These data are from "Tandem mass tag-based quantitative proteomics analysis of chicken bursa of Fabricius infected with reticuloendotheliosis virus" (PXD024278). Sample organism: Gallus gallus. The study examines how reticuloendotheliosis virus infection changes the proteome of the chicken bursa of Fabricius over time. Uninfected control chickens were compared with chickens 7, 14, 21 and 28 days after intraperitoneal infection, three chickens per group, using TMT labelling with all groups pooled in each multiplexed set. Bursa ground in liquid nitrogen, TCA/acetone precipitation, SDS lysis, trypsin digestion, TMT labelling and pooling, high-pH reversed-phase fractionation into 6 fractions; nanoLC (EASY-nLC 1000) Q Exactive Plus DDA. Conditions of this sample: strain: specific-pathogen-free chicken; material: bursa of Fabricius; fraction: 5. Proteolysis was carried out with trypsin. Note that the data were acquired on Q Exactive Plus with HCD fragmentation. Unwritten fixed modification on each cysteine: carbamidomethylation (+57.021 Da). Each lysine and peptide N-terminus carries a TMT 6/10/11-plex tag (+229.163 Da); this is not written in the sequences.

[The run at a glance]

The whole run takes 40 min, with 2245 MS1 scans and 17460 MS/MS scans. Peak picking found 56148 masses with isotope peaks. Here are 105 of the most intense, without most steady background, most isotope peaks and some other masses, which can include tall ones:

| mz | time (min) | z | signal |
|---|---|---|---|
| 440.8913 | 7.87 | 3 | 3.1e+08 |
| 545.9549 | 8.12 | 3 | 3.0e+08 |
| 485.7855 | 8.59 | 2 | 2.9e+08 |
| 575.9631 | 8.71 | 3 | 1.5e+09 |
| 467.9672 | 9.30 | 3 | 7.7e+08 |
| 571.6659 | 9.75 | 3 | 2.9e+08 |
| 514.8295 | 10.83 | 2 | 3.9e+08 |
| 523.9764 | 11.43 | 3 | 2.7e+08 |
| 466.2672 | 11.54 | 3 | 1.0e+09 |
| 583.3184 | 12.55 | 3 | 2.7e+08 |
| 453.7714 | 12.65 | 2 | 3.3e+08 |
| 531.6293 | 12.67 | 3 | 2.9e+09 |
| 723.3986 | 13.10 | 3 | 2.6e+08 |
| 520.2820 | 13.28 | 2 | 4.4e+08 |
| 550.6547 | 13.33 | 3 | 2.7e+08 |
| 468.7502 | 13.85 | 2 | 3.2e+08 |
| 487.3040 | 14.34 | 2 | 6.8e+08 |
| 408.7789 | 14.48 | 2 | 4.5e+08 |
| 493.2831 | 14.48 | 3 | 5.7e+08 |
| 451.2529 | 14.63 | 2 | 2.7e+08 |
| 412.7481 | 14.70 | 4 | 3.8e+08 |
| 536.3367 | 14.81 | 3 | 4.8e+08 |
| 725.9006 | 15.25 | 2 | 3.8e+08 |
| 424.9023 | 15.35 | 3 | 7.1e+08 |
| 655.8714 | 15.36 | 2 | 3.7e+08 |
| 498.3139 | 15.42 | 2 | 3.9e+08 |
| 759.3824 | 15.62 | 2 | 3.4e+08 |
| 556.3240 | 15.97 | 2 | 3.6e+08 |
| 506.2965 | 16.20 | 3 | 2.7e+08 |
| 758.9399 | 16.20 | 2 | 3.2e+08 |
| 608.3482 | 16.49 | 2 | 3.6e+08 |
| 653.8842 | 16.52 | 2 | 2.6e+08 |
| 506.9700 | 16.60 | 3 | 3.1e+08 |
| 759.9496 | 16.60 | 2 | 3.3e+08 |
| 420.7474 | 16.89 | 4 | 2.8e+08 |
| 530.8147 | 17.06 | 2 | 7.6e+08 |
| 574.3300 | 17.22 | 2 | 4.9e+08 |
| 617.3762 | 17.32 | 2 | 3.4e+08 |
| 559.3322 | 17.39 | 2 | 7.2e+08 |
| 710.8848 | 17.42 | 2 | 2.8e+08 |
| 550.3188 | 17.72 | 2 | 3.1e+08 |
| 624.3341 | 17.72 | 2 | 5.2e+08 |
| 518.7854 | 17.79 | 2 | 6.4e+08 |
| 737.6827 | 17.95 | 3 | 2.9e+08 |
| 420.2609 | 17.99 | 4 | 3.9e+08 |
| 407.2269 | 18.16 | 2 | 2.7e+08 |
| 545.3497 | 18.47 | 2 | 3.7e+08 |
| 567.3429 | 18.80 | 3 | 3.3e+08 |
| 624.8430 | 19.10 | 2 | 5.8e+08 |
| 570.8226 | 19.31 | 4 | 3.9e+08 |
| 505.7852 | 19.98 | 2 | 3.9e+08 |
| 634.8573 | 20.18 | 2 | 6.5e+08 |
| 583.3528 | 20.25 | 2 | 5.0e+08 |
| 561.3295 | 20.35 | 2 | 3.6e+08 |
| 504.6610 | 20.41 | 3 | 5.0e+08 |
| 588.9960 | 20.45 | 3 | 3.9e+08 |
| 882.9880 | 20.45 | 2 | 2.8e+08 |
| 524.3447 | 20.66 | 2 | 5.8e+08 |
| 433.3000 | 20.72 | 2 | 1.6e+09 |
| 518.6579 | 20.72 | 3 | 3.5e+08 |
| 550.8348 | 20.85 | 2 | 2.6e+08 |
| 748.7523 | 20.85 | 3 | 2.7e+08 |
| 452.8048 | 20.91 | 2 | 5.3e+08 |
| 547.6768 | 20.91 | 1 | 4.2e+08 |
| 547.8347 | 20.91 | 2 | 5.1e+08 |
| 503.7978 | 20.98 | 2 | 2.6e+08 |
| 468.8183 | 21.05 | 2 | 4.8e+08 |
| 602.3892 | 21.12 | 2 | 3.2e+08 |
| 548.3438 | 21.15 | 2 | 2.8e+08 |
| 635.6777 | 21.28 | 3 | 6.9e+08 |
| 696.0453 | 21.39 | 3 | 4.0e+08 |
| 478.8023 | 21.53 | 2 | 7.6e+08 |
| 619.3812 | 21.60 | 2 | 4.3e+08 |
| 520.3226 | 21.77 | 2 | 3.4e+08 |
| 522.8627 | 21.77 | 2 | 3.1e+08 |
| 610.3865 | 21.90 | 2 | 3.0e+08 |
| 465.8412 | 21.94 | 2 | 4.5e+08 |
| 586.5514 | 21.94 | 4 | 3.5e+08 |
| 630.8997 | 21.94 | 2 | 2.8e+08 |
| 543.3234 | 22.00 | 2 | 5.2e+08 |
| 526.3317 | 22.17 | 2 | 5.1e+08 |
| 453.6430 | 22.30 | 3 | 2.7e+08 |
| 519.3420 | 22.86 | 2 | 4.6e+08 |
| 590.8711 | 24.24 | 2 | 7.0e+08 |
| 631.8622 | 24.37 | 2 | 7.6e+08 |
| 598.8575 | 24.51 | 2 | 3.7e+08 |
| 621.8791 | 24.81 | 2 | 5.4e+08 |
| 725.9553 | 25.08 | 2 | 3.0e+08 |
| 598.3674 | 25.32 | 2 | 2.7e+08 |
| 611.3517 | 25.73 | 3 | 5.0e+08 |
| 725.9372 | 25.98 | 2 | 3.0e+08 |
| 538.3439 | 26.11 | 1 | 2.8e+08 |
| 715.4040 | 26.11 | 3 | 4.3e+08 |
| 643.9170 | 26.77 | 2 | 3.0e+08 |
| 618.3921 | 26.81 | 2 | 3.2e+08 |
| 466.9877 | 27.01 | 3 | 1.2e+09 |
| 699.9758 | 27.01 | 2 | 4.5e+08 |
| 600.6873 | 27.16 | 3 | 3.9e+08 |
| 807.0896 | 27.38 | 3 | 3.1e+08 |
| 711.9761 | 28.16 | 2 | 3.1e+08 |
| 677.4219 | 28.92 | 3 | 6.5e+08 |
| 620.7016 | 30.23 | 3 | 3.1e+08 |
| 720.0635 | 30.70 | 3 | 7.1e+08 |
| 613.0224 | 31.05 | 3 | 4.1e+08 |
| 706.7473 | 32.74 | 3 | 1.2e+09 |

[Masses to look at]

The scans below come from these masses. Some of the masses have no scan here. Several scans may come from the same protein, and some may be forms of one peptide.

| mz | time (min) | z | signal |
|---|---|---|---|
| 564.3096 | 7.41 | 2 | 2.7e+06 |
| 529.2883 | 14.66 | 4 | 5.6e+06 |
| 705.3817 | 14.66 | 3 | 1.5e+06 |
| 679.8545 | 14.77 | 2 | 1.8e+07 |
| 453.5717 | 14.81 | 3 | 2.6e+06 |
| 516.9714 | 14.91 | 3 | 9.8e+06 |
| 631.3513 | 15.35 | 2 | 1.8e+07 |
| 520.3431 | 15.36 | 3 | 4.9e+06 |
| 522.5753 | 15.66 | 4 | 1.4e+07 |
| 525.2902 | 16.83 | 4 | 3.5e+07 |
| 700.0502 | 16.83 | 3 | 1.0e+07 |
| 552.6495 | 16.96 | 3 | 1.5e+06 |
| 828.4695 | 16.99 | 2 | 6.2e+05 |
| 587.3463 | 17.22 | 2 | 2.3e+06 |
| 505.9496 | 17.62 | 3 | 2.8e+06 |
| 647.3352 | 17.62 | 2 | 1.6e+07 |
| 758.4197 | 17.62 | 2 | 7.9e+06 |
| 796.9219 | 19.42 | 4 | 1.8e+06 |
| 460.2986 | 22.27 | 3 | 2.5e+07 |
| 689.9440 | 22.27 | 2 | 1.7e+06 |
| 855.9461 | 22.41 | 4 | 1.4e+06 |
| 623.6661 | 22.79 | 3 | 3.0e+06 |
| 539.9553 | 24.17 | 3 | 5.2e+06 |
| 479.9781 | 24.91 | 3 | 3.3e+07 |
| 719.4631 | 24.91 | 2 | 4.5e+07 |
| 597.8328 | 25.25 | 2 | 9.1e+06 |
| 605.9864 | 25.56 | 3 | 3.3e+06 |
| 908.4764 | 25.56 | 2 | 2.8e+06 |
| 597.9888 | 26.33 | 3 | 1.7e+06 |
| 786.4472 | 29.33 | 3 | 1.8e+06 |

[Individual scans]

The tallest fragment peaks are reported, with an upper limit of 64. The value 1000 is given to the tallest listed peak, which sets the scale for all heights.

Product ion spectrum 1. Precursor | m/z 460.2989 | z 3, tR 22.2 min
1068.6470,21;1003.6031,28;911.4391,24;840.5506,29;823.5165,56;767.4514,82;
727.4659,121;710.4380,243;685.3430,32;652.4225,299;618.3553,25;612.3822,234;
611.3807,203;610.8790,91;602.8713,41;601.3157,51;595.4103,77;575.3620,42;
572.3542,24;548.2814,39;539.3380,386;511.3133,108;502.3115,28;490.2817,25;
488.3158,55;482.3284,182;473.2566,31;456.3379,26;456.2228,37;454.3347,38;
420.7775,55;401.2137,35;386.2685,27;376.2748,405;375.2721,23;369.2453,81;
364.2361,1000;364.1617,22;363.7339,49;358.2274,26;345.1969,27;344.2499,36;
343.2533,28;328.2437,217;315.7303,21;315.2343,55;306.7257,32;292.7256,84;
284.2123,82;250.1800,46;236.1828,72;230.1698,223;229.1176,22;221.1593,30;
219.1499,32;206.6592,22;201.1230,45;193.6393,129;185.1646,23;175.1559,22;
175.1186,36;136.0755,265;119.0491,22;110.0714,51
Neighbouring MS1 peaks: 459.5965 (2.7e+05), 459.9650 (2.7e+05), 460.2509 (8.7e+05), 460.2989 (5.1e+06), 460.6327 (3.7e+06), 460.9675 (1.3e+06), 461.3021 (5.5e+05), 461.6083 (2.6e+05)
Sequence: RLIDLYK
Reliability: confident, 99%
Competing matches: n/a
Matched peaks:
364.2361 → b4++
376.2748 → y1
539.3380 → y2
652.4225 → y3
136.0755 → imm Y
710.4380 → b4-NH3
230.1698 → cleaved tag
482.3284 → b2-NH3
193.6393 → b1++
727.4659 → b4
767.4514 → y4
595.4103 → b3-NH3
823.5165 → b5-NH3
420.7775 → b5++
250.1800 → b2++
201.1230 → internal ID-CO
306.7257 → b3++
840.5506 → b5
1003.6031 → b6
502.3115 → b6++
386.2685 → b1
229.1176 → internal ID

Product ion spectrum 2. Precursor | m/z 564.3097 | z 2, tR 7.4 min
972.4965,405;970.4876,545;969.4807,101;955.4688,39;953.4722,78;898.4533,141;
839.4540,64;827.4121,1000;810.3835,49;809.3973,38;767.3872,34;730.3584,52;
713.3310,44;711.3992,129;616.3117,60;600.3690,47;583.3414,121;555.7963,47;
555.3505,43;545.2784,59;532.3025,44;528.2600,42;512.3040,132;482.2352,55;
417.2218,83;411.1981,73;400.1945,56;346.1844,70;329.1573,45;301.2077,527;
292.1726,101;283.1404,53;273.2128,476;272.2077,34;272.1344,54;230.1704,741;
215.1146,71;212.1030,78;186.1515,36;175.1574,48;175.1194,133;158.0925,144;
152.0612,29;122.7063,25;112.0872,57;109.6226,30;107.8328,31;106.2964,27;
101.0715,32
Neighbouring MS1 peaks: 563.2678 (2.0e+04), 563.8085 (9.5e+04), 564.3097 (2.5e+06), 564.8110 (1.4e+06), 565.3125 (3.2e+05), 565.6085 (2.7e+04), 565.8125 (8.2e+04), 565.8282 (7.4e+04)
Sequence: APNAQAGGGR
Reliability: confident, 99%
Competing matches: n/a
Matched peaks:
827.4121 → y9
230.1704 → cleaved tag
301.2077 → b1
273.2128 → a1
158.0925 → y1-NH3
175.1194 → y1
512.3040 → b3
711.3992 → b5
583.3414 → b4
417.2218 → y5
212.1030 → internal PN
411.1981 → internal PNAQ
215.1146 → y2-NH3
346.1844 → y4
839.4540 → b7
616.3117 → y7
545.2784 → y6
112.0872 → imm R-NH3
400.1945 → y5-NH3
482.2352 → internal PNAQA
272.1344 → y3-NH3
283.1404 → internal PNA
730.3584 → y8
810.3835 → y9-NH3
555.7963 → precursor-NH3++
329.1573 → y4-NH3
713.3310 → y8-NH3
528.2600 → y6-NH3
101.0715 → imm Q

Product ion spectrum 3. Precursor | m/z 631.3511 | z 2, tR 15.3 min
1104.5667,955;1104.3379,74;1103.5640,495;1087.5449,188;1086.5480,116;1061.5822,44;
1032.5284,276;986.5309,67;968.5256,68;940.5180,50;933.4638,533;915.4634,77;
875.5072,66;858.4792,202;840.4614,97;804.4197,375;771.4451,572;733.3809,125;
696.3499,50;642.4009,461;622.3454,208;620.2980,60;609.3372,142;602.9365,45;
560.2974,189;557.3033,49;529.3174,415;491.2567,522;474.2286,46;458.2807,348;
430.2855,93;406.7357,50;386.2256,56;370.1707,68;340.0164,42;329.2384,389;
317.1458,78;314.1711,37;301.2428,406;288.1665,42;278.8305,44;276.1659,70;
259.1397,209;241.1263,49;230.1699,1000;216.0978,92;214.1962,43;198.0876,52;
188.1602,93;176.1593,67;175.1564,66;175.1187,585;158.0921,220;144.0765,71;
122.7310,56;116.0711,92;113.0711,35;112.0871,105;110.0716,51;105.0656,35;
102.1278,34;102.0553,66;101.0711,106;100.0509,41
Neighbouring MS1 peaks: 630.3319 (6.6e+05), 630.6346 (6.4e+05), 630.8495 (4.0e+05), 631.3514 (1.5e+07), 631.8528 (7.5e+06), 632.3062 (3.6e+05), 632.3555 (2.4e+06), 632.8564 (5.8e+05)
Sequence: VEALESQTR
Reliability: confident, 99%
Competing matches: n/a
Matched peaks:
230.1699 → cleaved tag
175.1187 → y1
771.4451 → b5
933.4638 → y8
491.2567 → y4
642.4009 → b4
529.3174 → b3
301.2428 → a1
329.2384 → b1
804.4197 → y7
458.2807 → b2
158.0921 → y1-NH3
259.1397 → y2-NH3
622.3454 → precursor-H2O++
858.4792 → b6
733.3809 → y6
101.0711 → imm Q
112.0871 → imm R-NH3
840.4614 → b6-H2O
430.2855 → a2
216.0978 → internal SQ
317.1458 → internal SQT
276.1659 → y2
968.5256 → b7-H2O
986.5309 → b7
102.0553 → imm E
620.2980 → y5
198.0876 → internal SQ-H2O
474.2286 → y4-NH3
314.1711 → internal EAL

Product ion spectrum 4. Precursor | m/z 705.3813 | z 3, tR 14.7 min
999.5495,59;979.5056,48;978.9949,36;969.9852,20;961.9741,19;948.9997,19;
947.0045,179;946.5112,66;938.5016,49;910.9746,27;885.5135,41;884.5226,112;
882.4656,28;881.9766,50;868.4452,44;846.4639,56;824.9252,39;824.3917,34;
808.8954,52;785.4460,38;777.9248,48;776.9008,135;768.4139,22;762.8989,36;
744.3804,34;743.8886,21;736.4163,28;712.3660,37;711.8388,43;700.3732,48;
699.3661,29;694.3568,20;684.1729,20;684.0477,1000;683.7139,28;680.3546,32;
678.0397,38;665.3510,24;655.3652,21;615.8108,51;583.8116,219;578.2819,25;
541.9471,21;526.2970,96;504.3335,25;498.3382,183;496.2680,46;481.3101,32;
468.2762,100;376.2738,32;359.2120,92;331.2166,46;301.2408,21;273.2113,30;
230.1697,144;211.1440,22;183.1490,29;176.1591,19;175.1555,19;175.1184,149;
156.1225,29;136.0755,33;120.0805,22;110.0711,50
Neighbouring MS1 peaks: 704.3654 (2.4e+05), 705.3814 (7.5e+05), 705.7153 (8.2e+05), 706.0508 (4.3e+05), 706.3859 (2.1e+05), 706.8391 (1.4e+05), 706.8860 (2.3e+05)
Sequence: EHM[Oxidation]KDDVTGEPLIR
Reliability: confident, 99%
Competing matches: n/a
Matched peaks:
684.0477 → precursor-CH4SO+++
498.3382 → y4
175.1184 → y1
230.1697 → cleaved tag
884.5226 → y8
468.2762 → a2
359.2120 → b1
999.5495 → y9
808.8954 → b10++
615.8108 → b6++
110.0711 → imm H
331.2166 → a1
496.2680 → b2
785.4460 → y7
744.3804 → b9++
481.3101 → y4-NH3
699.3661 → precursor-H2O+++
736.4163 → y11++
665.3510 → b7++
768.4139 → y7-NH3

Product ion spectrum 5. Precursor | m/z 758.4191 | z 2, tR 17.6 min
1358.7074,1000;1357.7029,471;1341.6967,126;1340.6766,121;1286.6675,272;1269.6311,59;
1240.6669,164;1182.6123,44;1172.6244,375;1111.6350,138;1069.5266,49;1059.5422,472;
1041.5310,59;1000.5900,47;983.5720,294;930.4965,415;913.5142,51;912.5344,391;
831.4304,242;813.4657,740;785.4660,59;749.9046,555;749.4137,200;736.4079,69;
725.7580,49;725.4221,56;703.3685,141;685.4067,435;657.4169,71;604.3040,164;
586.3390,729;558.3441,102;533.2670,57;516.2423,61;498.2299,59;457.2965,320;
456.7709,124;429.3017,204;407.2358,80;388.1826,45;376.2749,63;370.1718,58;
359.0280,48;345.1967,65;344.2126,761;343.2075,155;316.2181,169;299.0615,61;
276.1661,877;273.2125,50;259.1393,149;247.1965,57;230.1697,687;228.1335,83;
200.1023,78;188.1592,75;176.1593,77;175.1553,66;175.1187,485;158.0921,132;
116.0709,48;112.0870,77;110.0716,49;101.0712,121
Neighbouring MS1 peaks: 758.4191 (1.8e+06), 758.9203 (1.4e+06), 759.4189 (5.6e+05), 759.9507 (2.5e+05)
Sequence: NIEVQVAQETR
Reliability: confident, 99%
Competing matches: n/a
Matched peaks:
276.1661 → y2
344.2126 → b1
813.4657 → b5
586.3390 → b3
230.1697 → cleaved tag
749.9046 → precursor-NH3++
175.1187 → y1
1059.5422 → y9
685.4067 → b4
930.4965 → y8
912.5344 → b6
1172.6244 → y10
457.2965 → b2
983.5720 → b7
831.4304 → y7
429.3017 → a2
749.4137 → precursor-H2O++
316.2181 → a1
604.3040 → y5
1240.6669 → b9
259.1393 → y2-NH3
703.3685 → y6
1111.6350 → b8
158.0921 → y1-NH3
101.0712 → imm Q
558.3441 → a3
228.1335 → internal VQ
200.1023 → internal AQ
112.0870 → imm R-NH3
657.4169 → a4
516.2423 → y4-NH3
1041.5310 → y9-H2O
785.4660 → a5
533.2670 → y4
388.1826 → y3-NH3

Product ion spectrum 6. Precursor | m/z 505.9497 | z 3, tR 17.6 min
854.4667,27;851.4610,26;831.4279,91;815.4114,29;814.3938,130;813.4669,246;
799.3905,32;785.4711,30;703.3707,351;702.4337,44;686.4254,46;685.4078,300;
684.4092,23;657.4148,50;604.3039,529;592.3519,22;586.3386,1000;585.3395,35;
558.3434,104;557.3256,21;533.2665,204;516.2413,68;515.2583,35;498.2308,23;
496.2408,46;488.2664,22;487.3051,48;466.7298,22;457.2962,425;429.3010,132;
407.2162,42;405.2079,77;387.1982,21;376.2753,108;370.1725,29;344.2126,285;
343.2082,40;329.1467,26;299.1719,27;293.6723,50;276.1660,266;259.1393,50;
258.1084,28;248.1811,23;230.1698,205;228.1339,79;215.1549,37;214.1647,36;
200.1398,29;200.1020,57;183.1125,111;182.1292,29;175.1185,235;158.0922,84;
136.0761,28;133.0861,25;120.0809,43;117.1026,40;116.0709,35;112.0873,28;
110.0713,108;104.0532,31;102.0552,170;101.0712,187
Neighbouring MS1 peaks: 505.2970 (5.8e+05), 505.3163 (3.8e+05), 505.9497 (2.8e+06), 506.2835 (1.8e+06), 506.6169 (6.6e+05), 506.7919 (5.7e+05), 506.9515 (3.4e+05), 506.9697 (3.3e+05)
The same neutral mass as scan 5, at another charge and at about the same time. The peaks in common include scan 5's b4, b5, y1, y2, y4, y5, y6 and y7.
Sequence: NIEVQVAQETR
Reliability: confident, 99%
Competing matches: n/a
Matched peaks:
586.3386 → b3
604.3039 → y5
457.2962 → b2
703.3707 → y6
685.4078 → b4
344.2126 → b1
276.1660 → y2
813.4669 → b5
175.1185 → y1
230.1698 → cleaved tag
533.2665 → y4
101.0712 → imm Q
102.0552 → imm E
429.3010 → a2
558.3434 → a3
831.4279 → y7
158.0922 → y1-NH3
228.1339 → internal VQ
405.2079 → y3
516.2413 → y4-NH3
200.1020 → internal AQ
657.4148 → a4
259.1393 → y2-NH3
407.2162 → y7-H2O++
515.2583 → y4-H2O
785.4711 → a5
200.1398 → internal VQ-CO
112.0873 → imm R-NH3
258.1084 → internal QE
299.1719 → internal QVA
329.1467 → internal AQE
387.1982 → y3-H2O

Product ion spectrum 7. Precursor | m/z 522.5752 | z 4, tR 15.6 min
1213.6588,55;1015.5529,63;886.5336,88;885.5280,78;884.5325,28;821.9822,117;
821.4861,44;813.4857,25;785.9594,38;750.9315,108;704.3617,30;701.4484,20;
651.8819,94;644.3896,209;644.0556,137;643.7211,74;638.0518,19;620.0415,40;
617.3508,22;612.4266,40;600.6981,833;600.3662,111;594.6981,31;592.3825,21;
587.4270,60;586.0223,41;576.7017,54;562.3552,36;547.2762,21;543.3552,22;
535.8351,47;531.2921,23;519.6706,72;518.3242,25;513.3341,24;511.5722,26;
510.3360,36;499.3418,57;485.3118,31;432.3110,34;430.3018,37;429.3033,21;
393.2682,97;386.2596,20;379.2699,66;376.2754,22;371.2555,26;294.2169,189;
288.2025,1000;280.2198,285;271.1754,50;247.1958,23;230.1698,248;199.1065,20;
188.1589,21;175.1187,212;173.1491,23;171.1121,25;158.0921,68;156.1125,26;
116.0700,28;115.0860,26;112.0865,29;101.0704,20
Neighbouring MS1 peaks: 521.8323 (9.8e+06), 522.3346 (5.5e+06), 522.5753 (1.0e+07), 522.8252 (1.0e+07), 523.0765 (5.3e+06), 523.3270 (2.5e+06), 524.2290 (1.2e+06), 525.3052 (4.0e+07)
Sequence: not identified

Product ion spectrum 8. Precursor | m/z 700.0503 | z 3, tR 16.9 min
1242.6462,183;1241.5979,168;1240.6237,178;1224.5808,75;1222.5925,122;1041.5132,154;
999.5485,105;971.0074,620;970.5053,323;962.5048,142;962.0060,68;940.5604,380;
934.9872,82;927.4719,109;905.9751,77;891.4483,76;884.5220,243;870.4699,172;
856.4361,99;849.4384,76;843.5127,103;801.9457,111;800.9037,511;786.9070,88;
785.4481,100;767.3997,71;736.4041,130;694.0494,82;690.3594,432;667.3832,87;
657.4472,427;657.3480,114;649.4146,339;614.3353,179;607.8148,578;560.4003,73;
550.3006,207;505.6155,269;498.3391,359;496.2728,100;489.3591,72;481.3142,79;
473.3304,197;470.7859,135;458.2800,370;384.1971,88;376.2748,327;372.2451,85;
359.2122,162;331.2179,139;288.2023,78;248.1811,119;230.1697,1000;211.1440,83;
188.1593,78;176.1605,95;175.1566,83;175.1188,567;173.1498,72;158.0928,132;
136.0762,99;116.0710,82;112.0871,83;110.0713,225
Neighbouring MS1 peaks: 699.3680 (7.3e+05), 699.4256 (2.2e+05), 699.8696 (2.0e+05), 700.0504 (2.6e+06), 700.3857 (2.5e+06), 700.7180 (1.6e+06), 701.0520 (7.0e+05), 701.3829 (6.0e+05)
Compared with scan 4, this peptide measures about 15.99 Da lighter. The peaks in common include that scan's b1, b2, y1, y4, y7, y8 and y9. Shifted by that mass, divided by the ion's charge: that scan's b6++ to 607.8148, b7++ to 657.3480, b10++ to 800.9037.
Sequence: EHMKDDVTGEPLIR
Reliability: confident, 99%
Competing matches: n/a
Matched peaks:
230.1697 → cleaved tag
607.8148 → b6++
175.1188 → y1
800.9037 → b10++
498.3391 → y4
884.5220 → y8
110.0713 → imm H
550.3006 → b5++
870.4699 → y13++
359.2122 → b1
962.5048 → b13++
331.2179 → a1
158.0928 → y1-NH3
657.3480 → b7++
801.9457 → y12++
999.5485 → y9
785.4481 → y7
496.2728 → b2
667.3832 → y6-NH3
112.0871 → imm R-NH3
694.0494 → precursor-H2O+++
481.3142 → y4-NH3
288.2023 → y2
905.9751 → b12++
849.4384 → b11++

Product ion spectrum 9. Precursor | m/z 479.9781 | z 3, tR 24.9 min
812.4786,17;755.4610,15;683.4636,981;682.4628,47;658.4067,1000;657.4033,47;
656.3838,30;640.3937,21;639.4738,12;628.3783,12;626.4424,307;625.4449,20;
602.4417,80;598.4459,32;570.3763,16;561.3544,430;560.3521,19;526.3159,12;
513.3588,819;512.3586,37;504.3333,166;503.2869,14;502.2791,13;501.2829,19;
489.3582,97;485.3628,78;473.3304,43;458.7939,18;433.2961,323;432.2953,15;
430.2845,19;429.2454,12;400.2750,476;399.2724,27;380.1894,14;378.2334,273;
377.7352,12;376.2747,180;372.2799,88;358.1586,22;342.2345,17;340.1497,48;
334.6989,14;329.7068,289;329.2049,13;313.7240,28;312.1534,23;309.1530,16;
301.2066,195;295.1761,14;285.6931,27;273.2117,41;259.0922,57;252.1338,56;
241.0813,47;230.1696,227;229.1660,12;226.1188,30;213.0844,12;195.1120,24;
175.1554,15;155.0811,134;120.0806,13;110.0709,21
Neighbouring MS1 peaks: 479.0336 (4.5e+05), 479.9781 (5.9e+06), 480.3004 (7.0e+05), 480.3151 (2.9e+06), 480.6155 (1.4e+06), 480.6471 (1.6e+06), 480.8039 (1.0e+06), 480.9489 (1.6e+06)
Sequence: AVLLGPPGAGK
Reliability: confident, 99%
Competing matches: n/a
Matched peaks:
658.4067 → y5
683.4636 → b5
513.3588 → b3
400.2750 → b2
561.3544 → y4
433.2961 → y2
626.4424 → b4
329.7068 → y5++
378.2334 → y6++
230.1696 → cleaved tag
301.2066 → b1
376.2747 → y1
504.3333 → y3
155.0811 → internal GP
372.2799 → a2
485.3628 → a3
252.1338 → internal GPP
273.2117 → a1
598.4459 → a4
226.1188 → internal PGA
195.1120 → internal PP
812.4786 → y7
309.1530 → internal GPPG
755.4610 → y6
380.1894 → internal PPGAG

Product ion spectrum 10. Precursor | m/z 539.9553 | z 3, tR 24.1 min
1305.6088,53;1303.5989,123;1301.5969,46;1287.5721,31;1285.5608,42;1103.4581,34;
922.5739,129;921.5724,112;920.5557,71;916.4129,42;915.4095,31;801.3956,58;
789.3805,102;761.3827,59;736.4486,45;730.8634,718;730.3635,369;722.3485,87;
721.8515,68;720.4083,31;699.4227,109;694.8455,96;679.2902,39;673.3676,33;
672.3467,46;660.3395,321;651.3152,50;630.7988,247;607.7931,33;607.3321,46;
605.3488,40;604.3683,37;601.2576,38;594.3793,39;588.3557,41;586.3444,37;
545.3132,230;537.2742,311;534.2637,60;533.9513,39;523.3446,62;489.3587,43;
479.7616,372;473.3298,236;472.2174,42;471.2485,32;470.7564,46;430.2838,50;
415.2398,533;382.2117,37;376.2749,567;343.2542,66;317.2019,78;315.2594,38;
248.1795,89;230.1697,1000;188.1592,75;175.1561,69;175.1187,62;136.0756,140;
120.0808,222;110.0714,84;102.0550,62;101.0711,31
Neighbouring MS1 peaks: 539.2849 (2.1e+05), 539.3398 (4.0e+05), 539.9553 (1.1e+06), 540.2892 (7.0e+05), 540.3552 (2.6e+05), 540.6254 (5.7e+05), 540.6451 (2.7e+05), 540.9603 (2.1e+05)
Sequence: not identified

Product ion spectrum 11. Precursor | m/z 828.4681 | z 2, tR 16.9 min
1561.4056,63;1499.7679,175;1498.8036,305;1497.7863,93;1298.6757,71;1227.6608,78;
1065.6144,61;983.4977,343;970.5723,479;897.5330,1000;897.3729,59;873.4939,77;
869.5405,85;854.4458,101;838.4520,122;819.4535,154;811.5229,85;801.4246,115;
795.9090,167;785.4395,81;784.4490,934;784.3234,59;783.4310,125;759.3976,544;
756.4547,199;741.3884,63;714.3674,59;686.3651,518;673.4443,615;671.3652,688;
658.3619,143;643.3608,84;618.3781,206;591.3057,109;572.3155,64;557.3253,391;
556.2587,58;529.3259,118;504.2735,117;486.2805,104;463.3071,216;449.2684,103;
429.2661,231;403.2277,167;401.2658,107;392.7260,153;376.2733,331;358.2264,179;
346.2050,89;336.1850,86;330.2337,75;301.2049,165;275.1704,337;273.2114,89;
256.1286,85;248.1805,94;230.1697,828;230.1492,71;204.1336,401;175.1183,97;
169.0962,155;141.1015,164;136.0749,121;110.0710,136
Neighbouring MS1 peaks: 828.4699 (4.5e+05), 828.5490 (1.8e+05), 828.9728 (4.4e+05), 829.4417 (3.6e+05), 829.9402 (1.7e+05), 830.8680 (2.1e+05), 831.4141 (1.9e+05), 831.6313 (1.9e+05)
Sequence: AGAGAEPAEPLSK
Reliability: confident, 99%
Competing matches: n/a
Matched peaks:
230.1697 → cleaved tag
673.4443 → y4
686.3651 → b6
970.5723 → y7
557.3253 → b5
983.4977 → b9
376.2733 → y1
429.2661 → b3
463.3071 → y2
358.2264 → b2
301.2049 → b1
819.4535 → precursor-H2O++
783.4310 → b7
529.3259 → a5
401.2658 → a3
486.2805 → b4
854.4458 → b8
273.2114 → a1
1227.6608 → y10
330.2337 → a2

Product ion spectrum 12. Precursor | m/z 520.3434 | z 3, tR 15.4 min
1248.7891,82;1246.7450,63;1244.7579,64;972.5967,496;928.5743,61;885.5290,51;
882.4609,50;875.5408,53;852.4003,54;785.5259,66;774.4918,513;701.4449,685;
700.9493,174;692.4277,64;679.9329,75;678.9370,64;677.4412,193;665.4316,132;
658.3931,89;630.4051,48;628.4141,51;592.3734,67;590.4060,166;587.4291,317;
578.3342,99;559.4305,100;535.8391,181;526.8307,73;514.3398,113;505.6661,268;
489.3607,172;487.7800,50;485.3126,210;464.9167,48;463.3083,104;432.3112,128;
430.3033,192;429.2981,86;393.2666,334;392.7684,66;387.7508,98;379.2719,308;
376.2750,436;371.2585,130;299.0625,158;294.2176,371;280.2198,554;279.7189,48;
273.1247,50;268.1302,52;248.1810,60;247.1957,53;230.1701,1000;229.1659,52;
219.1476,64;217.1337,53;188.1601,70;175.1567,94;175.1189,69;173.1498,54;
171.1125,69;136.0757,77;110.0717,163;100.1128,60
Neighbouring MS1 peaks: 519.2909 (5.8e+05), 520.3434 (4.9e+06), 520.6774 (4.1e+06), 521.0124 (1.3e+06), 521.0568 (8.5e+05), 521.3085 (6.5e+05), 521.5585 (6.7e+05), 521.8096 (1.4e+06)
Sequence: KPTPSTLK
Reliability: confident, 99%
Competing matches: n/a
Matched peaks:
230.1701 → cleaved tag
774.4918 → y5
972.5967 → y7
376.2750 → y1
294.2176 → b1++
393.2666 → b3++
587.4291 → b1
485.3126 → b5++
677.4412 → y4
535.8391 → b6++
489.3607 → y2
590.4060 → y3
514.3398 → precursor-H2O+++
559.4305 → a1
387.7508 → y5++
526.8307 → b6-H2O++
592.3734 → b7++
785.5259 → b3
875.5408 → y6

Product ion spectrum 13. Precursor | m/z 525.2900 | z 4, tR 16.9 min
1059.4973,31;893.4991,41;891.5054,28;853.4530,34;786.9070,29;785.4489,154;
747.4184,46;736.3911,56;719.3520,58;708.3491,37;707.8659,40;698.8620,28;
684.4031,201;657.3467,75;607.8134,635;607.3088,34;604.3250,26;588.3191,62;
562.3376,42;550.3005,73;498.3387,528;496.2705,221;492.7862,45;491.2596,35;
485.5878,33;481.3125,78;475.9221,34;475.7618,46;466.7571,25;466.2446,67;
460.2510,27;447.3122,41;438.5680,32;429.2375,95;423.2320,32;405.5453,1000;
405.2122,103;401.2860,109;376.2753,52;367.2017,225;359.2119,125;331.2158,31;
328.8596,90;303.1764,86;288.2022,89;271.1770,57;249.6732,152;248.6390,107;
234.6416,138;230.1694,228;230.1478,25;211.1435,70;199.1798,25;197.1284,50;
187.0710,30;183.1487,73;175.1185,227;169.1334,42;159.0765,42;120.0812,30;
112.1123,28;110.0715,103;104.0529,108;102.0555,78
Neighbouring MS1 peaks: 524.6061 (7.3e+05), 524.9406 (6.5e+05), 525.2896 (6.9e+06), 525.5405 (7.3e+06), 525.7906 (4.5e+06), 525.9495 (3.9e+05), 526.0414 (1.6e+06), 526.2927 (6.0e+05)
Same neutral mass as scan 8, at another charge and at about the same time. Shared peaks include that scan's b2, b5++, b6++, b7++, y1, y2, y4 and y7.
Sequence: EHMKDDVTGEPLIR
Reliability: confident, 99%
Competing matches: n/a
Matched peaks:
405.5453 → b6+++
607.8134 → b6++
498.3387 → y4
230.1694 → cleaved tag
175.1185 → y1
367.2017 → b5+++
496.2705 → b2
684.4031 → y6
785.4489 → y7
249.6732 → y4++
359.2119 → b1
401.2860 → y3
104.0529 → imm M
248.6390 → b2++
110.0715 → imm H
328.8596 → b4+++
288.2022 → y2
481.3125 → y4-NH3
102.0555 → imm E
657.3467 → b7++
183.1487 → internal PL-CO
550.3005 → b5++
211.1435 → internal PL
588.3191 → internal KDD
271.1770 → y2-NH3
492.7862 → b4++
159.0765 → internal TG
707.8659 → b8++
491.2596 → b9+++
438.5680 → b7+++
331.2158 → a1
187.0710 → internal GE
698.8620 → b8-H2O++

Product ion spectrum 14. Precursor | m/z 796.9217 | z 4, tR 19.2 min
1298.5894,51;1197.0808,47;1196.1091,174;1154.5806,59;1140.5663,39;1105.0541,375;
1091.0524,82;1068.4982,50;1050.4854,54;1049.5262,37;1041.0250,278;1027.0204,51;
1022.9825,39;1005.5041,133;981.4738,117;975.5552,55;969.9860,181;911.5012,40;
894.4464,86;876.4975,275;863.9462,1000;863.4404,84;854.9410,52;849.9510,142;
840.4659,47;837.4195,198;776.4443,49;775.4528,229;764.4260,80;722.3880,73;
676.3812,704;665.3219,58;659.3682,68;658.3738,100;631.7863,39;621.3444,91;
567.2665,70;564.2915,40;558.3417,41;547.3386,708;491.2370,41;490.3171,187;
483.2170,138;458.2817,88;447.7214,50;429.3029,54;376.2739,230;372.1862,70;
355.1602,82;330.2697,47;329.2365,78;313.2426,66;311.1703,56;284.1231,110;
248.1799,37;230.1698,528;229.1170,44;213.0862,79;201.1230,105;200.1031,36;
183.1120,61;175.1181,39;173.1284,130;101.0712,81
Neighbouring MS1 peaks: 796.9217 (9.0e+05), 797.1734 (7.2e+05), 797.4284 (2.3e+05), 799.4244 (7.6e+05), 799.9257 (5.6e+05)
Sequence: VEYTN[Deamidated]GSSTEAKPDAAQVTVEGNK via the M+1 peak
Reliability: probable, 90%
Competing matches: n/a
Matched peaks:
863.9462 → b12++
547.3386 → y3
676.3812 → y4
230.1698 → cleaved tag
1105.0541 → b17++
1041.0250 → b16++
876.4975 → y6
376.2739 → y1
775.4528 → y5
837.4195 → b5
490.3171 → y2
969.9860 → b14++
1196.1091 → b19-H2O++
483.2170 → internal PDAAQ
1005.5041 → b15++
173.1284 → internal VT-CO
981.4738 → b7
284.1231 → internal PDA
201.1230 → internal VT
658.3738 → y4-H2O
621.3444 → b3
458.2817 → b2
894.4464 → b6
355.1602 → internal PDAA
101.0712 → imm Q
213.0862 → internal PD
329.2365 → b1
722.3880 → b4
183.1120 → internal VT-H2O
1154.5806 → b18++
975.5552 → y7
429.3029 → internal AK
1050.4854 → b8-H2O
854.9410 → b12-H2O++
1298.5894 → b10
1068.4982 → b8
229.1170 → internal VE
558.3417 → internal EAK
200.1031 → internal AQ

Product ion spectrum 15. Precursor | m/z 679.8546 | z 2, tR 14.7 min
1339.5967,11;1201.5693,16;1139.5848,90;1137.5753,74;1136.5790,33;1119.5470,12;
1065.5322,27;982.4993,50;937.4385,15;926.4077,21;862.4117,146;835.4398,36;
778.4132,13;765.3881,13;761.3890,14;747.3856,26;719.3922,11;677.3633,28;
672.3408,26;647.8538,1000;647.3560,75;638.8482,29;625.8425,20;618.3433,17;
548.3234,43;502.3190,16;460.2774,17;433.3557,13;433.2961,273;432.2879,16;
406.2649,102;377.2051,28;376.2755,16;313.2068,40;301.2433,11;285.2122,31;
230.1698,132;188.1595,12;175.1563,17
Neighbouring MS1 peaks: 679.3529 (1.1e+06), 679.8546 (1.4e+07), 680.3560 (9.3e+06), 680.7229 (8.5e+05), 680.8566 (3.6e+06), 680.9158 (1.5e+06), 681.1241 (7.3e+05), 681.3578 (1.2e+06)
Sequence: M[Oxidation]FGTEN[Deamidated]GK
Reliability: confident, 99%
Competing matches: n/a
Matched peaks:
647.8538 → precursor-CH4SO++
433.2961 → y2
862.4117 → b6-CH4SO
230.1698 → cleaved tag
982.4993 → y7
548.3234 → y3
835.4398 → y6
377.2051 → b1
677.3633 → y4
747.3856 → b5-CH4SO
926.4077 → b6
618.3433 → b4-CH4SO
460.2774 → b2-CH4SO
376.2755 → y1
761.3890 → y5-NH3
778.4132 → y5

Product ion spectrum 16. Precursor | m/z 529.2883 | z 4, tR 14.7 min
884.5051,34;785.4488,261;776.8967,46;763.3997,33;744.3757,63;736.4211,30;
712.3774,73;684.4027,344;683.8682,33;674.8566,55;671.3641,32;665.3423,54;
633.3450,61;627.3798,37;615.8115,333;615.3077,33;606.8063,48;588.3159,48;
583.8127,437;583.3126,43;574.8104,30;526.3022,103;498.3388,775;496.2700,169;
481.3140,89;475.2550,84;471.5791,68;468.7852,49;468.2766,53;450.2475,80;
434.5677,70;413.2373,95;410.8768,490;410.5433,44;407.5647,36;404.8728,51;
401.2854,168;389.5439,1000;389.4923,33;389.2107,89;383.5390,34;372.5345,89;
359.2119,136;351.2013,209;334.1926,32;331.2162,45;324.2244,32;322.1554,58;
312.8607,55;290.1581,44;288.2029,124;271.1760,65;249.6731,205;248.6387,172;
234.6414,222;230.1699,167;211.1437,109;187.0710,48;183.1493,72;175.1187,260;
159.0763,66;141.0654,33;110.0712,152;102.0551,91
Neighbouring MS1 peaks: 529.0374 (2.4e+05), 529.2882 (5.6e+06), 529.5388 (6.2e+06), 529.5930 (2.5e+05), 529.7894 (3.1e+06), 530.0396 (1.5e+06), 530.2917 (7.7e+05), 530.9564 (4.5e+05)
Same neutral mass as scan 4, in a different charge state and at about the same time. Recurring here: scan 4's b2, b6++, b7++, b9++, y1, y4, y7 and y11++.
Sequence: EHM[Oxidation]KDDVTGEPLIR
Reliability: confident, 99%
Competing matches: n/a
Matched peaks:
498.3388 → y4
410.8768 → b6+++
684.4027 → y6
615.8115 → b6++
785.4488 → y7
175.1187 → y1
249.6731 → y4++
248.6387 → b2++
496.2700 → b2
401.2854 → y3
230.1699 → cleaved tag
110.0712 → imm H
359.2119 → b1
288.2029 → y2
211.1437 → internal PL
102.0551 → imm E
372.5345 → b5+++
481.3140 → y4-NH3
183.1493 → internal PL-CO
159.0763 → internal TG
271.1760 → y2-NH3
744.3757 → b9++
322.1554 → b3++
665.3423 → b7++
468.2766 → a2
187.0710 → internal GE
606.8063 → b6-H2O++
588.3159 → internal KDD
331.2162 → a1
627.3798 → y5
615.3077 → a3
141.0654 → internal TG-H2O
324.2244 → internal PLI
334.1926 → b4+++
736.4211 → y11++

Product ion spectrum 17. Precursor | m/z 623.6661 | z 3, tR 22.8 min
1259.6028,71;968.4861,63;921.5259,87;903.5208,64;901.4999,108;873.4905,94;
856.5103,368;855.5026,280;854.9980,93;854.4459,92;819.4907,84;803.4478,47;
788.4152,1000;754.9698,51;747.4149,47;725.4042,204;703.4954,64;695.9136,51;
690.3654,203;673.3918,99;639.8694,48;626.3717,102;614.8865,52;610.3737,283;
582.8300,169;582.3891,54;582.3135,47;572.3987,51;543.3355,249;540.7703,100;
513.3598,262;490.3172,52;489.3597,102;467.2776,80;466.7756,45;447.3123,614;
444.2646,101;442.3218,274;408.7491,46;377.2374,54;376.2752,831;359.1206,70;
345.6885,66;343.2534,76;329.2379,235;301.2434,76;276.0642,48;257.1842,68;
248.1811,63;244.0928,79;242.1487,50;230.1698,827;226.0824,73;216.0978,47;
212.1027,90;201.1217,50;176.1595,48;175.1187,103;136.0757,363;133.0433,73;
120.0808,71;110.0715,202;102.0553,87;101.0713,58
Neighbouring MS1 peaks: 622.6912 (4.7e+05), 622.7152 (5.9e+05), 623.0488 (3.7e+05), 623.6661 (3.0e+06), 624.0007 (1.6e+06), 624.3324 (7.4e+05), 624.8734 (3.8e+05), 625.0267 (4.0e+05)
Sequence: VIACDINEDYAK
Reliability: confident, 99%
Competing matches: n/a
Matched peaks:
788.4152 → b5
376.2752 → y1
230.1698 → cleaved tag
447.3123 → y2
136.0757 → imm Y
610.3737 → y3
442.3218 → b2
513.3598 → b3
329.2379 → b1
725.4042 → y4
901.4999 → b6
673.3918 → b4
854.4459 → y5
102.0553 → imm E
244.0928 → internal NE
301.2434 → a1
133.0433 → imm C(cam)
226.0824 → internal NE-H2O
1259.6028 → b9
359.1206 → internal NED
968.4861 → y6
276.0642 → internal CD
216.0978 → internal NE-CO

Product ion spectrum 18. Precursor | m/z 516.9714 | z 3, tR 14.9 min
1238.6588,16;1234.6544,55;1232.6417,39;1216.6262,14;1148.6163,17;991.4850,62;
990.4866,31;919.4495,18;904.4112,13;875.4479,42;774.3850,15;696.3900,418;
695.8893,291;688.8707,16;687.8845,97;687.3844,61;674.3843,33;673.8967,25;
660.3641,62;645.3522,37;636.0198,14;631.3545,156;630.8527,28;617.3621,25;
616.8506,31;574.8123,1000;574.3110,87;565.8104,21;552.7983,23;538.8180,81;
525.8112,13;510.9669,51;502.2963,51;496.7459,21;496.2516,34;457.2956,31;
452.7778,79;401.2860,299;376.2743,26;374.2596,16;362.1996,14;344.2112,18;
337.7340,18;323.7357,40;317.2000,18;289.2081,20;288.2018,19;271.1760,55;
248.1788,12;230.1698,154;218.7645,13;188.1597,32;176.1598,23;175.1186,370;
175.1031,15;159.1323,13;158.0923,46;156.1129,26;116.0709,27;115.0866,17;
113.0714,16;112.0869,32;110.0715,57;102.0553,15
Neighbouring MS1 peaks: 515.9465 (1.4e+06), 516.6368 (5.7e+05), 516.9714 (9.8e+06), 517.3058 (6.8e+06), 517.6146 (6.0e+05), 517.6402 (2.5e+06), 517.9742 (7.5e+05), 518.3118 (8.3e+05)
Sequence: SKTEEDILR
Reliability: confident, 99%
Competing matches: n/a
Matched peaks:
574.8123 → b6++
175.1186 → y1
401.2860 → y3
631.3545 → b7++
230.1698 → cleaved tag
687.8845 → b8++
452.7778 → b4++
271.1760 → y2-NH3
510.9669 → precursor-H2O+++
158.0923 → y1-NH3
875.4479 → y7
645.3522 → y5
112.0869 → imm R-NH3
616.8506 → y8++
565.8104 → b6-H2O++
289.2081 → a1
288.2018 → y2
337.7340 → b2++
317.2000 → b1
1148.6163 → b6
102.0553 → imm E
774.3850 → y6

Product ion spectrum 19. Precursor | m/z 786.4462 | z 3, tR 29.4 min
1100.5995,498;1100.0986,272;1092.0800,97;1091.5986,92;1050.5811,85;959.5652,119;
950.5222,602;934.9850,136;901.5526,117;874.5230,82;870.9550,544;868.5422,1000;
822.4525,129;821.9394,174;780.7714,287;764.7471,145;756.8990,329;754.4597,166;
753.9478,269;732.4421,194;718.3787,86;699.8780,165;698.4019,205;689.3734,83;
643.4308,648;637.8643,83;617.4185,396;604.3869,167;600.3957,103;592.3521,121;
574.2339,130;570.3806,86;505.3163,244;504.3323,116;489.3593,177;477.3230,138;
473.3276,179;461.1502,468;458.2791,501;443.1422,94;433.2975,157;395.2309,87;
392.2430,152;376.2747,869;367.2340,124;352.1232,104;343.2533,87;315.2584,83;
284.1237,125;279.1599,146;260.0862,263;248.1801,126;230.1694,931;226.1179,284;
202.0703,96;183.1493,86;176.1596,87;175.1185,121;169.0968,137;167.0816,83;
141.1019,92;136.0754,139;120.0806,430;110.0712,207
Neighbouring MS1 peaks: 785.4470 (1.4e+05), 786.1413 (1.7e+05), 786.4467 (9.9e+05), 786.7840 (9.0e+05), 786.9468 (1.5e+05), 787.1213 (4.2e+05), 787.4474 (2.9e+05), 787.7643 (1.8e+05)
Sequence: LDTRPPNVFENLDQLK
Reliability: confident, 99%
Competing matches: n/a
Matched peaks:
230.1694 → cleaved tag
376.2747 → y1
950.5222 → y14++
870.9550 → b13++
458.2791 → b2
120.0806 → imm F
617.4185 → y3
756.8990 → b11++
780.7714 → precursor-NH3+++
698.4019 → b4-NH3
732.4421 → y4
489.3593 → y2
699.8780 → b10++
934.9850 → b14++
959.5652 → y6
600.3957 → y3-NH3
343.2533 → b1
315.2584 → a1

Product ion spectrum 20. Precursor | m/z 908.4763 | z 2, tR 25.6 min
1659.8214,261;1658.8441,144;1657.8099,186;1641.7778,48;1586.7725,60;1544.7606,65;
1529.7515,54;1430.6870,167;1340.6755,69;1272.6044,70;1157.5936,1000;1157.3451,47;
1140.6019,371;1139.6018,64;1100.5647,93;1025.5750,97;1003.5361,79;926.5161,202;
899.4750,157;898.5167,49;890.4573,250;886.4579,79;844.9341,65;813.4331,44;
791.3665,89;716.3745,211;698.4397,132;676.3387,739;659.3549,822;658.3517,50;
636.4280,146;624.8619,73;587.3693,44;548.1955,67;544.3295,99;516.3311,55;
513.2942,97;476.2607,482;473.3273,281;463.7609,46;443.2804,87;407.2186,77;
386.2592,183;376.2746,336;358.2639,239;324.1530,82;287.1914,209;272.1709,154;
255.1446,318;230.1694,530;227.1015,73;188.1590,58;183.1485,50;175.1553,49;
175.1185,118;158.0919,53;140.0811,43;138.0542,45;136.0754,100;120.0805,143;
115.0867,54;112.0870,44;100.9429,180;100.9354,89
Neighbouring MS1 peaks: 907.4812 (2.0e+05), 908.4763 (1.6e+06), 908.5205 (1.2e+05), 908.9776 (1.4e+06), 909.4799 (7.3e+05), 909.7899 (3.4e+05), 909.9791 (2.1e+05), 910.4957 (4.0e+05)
Sequence: GVGTDGPLVDAEGFPR
Reliability: confident, 99%
Competing matches: n/a
Matched peaks:
1157.5936 → y11
659.3549 → b5
676.3387 → y6
230.1694 → cleaved tag
476.2607 → y4
1140.6019 → b10
255.1446 → y2-NH3
358.2639 → a2
716.3745 → b6
287.1914 → b1
926.5161 → b8
386.2592 → b2
1430.6870 → y14
899.4750 → precursor-H2O++
272.1709 → y2
120.0805 → imm F
175.1185 → y1
544.3295 → b4
1025.5750 → b9
1100.5647 → y10
791.3665 → y7
443.2804 → b3
1272.6044 → y12
1340.6755 → b12
1544.7606 → b14
516.3311 → a4
1529.7515 → y15
158.0919 → y1-NH3
898.5167 → a8
813.4331 → b7
112.0870 → imm R-NH3

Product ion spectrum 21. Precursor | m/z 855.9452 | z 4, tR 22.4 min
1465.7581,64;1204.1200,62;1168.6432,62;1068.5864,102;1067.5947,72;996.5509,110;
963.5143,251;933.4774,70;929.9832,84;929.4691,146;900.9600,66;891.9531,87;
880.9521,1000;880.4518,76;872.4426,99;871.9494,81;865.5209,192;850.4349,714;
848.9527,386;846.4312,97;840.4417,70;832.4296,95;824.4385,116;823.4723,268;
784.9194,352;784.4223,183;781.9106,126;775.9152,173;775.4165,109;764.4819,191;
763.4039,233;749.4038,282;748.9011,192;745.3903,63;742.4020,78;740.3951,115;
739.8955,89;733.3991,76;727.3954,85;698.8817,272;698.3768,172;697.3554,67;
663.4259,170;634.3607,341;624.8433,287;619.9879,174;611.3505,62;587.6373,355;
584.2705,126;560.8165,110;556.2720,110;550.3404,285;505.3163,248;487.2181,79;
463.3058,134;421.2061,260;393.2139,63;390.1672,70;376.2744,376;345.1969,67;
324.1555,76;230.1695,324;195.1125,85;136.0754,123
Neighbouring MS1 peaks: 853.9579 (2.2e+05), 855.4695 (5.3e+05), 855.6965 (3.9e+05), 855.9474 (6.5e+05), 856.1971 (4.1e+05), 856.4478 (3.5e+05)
Sequence: M[Oxidation]KLPGHEESYNPPPEYLLSEEEK via the M+1 peak
Reliability: possible, 55%
Competing matches: MKLP[Oxidation]GHEESYNPPPEYLLSEEEK via the M+1 peak (possible, 45%)
Matched peaks (first sequence):
880.9521 → b11++
850.4349 → y5
376.2744 → y1
587.6373 → b11+++
634.3607 → y3
230.1695 → cleaved tag
698.8817 → b8++
421.2061 → internal PPPE
963.5143 → y6
505.3163 → y2
763.4039 → y4
619.9879 → b12+++
929.4691 → b12++
584.2705 → internal PPPEY
781.9106 → y11++
136.0754 → imm Y
872.4426 → b11-NH3++
832.4296 → y5-H2O
195.1125 → internal PP
871.9494 → b11-H2O++
487.2181 → internal PPEY
742.4020 → b9++
324.1555 → internal PPE
390.1672 → internal PEY
697.3554 → internal PPPEYL
1465.7581 → y10
745.3903 → y4-H2O

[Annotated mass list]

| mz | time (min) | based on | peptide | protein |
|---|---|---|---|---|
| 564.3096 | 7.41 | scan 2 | APNAQAGGGR | AK2 |
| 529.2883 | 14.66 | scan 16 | EHM[Oxidation]KDDVTGEPLIR | AK2 |
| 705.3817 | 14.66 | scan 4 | EHM[Oxidation]KDDVTGEPLIR | AK2 |
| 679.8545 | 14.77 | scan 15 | M[Oxidation]FGTEN[Deamidated]GK | TALDO1 |
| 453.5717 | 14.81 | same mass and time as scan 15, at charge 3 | M[Oxidation]FGTEN[Deamidated]GK | TALDO1 |
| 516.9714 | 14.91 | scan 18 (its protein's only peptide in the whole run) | SKTEEDILR | AP1AR (rests on one peptide) |
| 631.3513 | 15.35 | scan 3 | VEALESQTR | SPAG9 |
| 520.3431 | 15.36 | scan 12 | KPTPSTLK | COL4A1 |
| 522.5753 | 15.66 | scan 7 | not assigned | - |
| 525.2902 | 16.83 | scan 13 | EHMKDDVTGEPLIR | AK2 |
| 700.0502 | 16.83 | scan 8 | EHMKDDVTGEPLIR | AK2 |
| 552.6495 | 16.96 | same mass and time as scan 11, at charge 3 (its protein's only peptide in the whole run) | AGAGAEPAEPLSK | TRMT2A (rests on one peptide) |
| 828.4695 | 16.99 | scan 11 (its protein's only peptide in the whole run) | AGAGAEPAEPLSK | TRMT2A (rests on one peptide) |
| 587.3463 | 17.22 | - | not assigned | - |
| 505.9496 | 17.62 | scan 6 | NIEVQVAQETR | SPAG9 |
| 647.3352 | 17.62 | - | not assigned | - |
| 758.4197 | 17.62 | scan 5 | NIEVQVAQETR | SPAG9 |
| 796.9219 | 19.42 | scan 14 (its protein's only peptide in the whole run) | VEYTN[Deamidated]GSSTEAKPDAAQVTVEGNK via the M+1 peak | TRMT2A (rests on one peptide) |
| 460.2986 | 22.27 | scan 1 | RLIDLYK | TALDO1 |
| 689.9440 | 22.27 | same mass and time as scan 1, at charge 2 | RLIDLYK | TALDO1 |
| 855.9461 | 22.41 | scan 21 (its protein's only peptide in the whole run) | M[Oxidation]KLPGHEESYNPPPEYLLSEEEK via the M+1 peak (site uncertain) | BOP1 (rests on one peptide) |
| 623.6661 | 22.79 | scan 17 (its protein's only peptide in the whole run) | VIACDINEDYAK | COMTD1 (rests on one peptide) |
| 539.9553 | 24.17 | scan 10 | not assigned | - |
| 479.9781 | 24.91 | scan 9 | AVLLGPPGAGK | AK2 |
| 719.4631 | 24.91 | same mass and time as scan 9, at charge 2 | AVLLGPPGAGK | AK2 |
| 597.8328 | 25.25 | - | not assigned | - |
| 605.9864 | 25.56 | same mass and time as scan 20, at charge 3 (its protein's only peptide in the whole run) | GVGTDGPLVDAEGFPR | 26S proteasome non-ATPase regulatory subunit 9 (Q5ZJS1) (rests on one peptide) |
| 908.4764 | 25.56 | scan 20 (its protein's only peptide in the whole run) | GVGTDGPLVDAEGFPR | 26S proteasome non-ATPase regulatory subunit 9 (Q5ZJS1) (rests on one peptide) |
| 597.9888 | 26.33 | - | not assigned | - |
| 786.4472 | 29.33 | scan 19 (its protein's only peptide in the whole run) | LDTRPPNVFENLDQLK | NBEAL2 (rests on one peptide) |

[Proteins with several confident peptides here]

- Scans 1 and 15: 2 peptides of Transaldolase (TALDO1, A0A1D5PC23). These scans cover residues 124-130 and 330-337 of its 337 residues.
- Scans 2, 4, 8, 9, 13 and 16: 3 peptides of Adenylate kinase 2, mitochondrial (AK2, A0A8V0Z310). These scans cover residues 2-11, 25-35 and 168-181 of its 246 residues.
- Scans 3, 5 and 6: 2 peptides of C-Jun-amino-terminal kinase-interacting protein 4 (SPAG9, A0A8V1AMS4). These scans cover residues 122-130 and 316-326 of its 1318 residues.
- Scans 11 and 14: 2 peptides of tRNA (uracil(54)-C(5))-methyltransferase (TRMT2A, A0A8V0ZM48). These scans cover residues 112-124 and 547-570 of its 602 residues.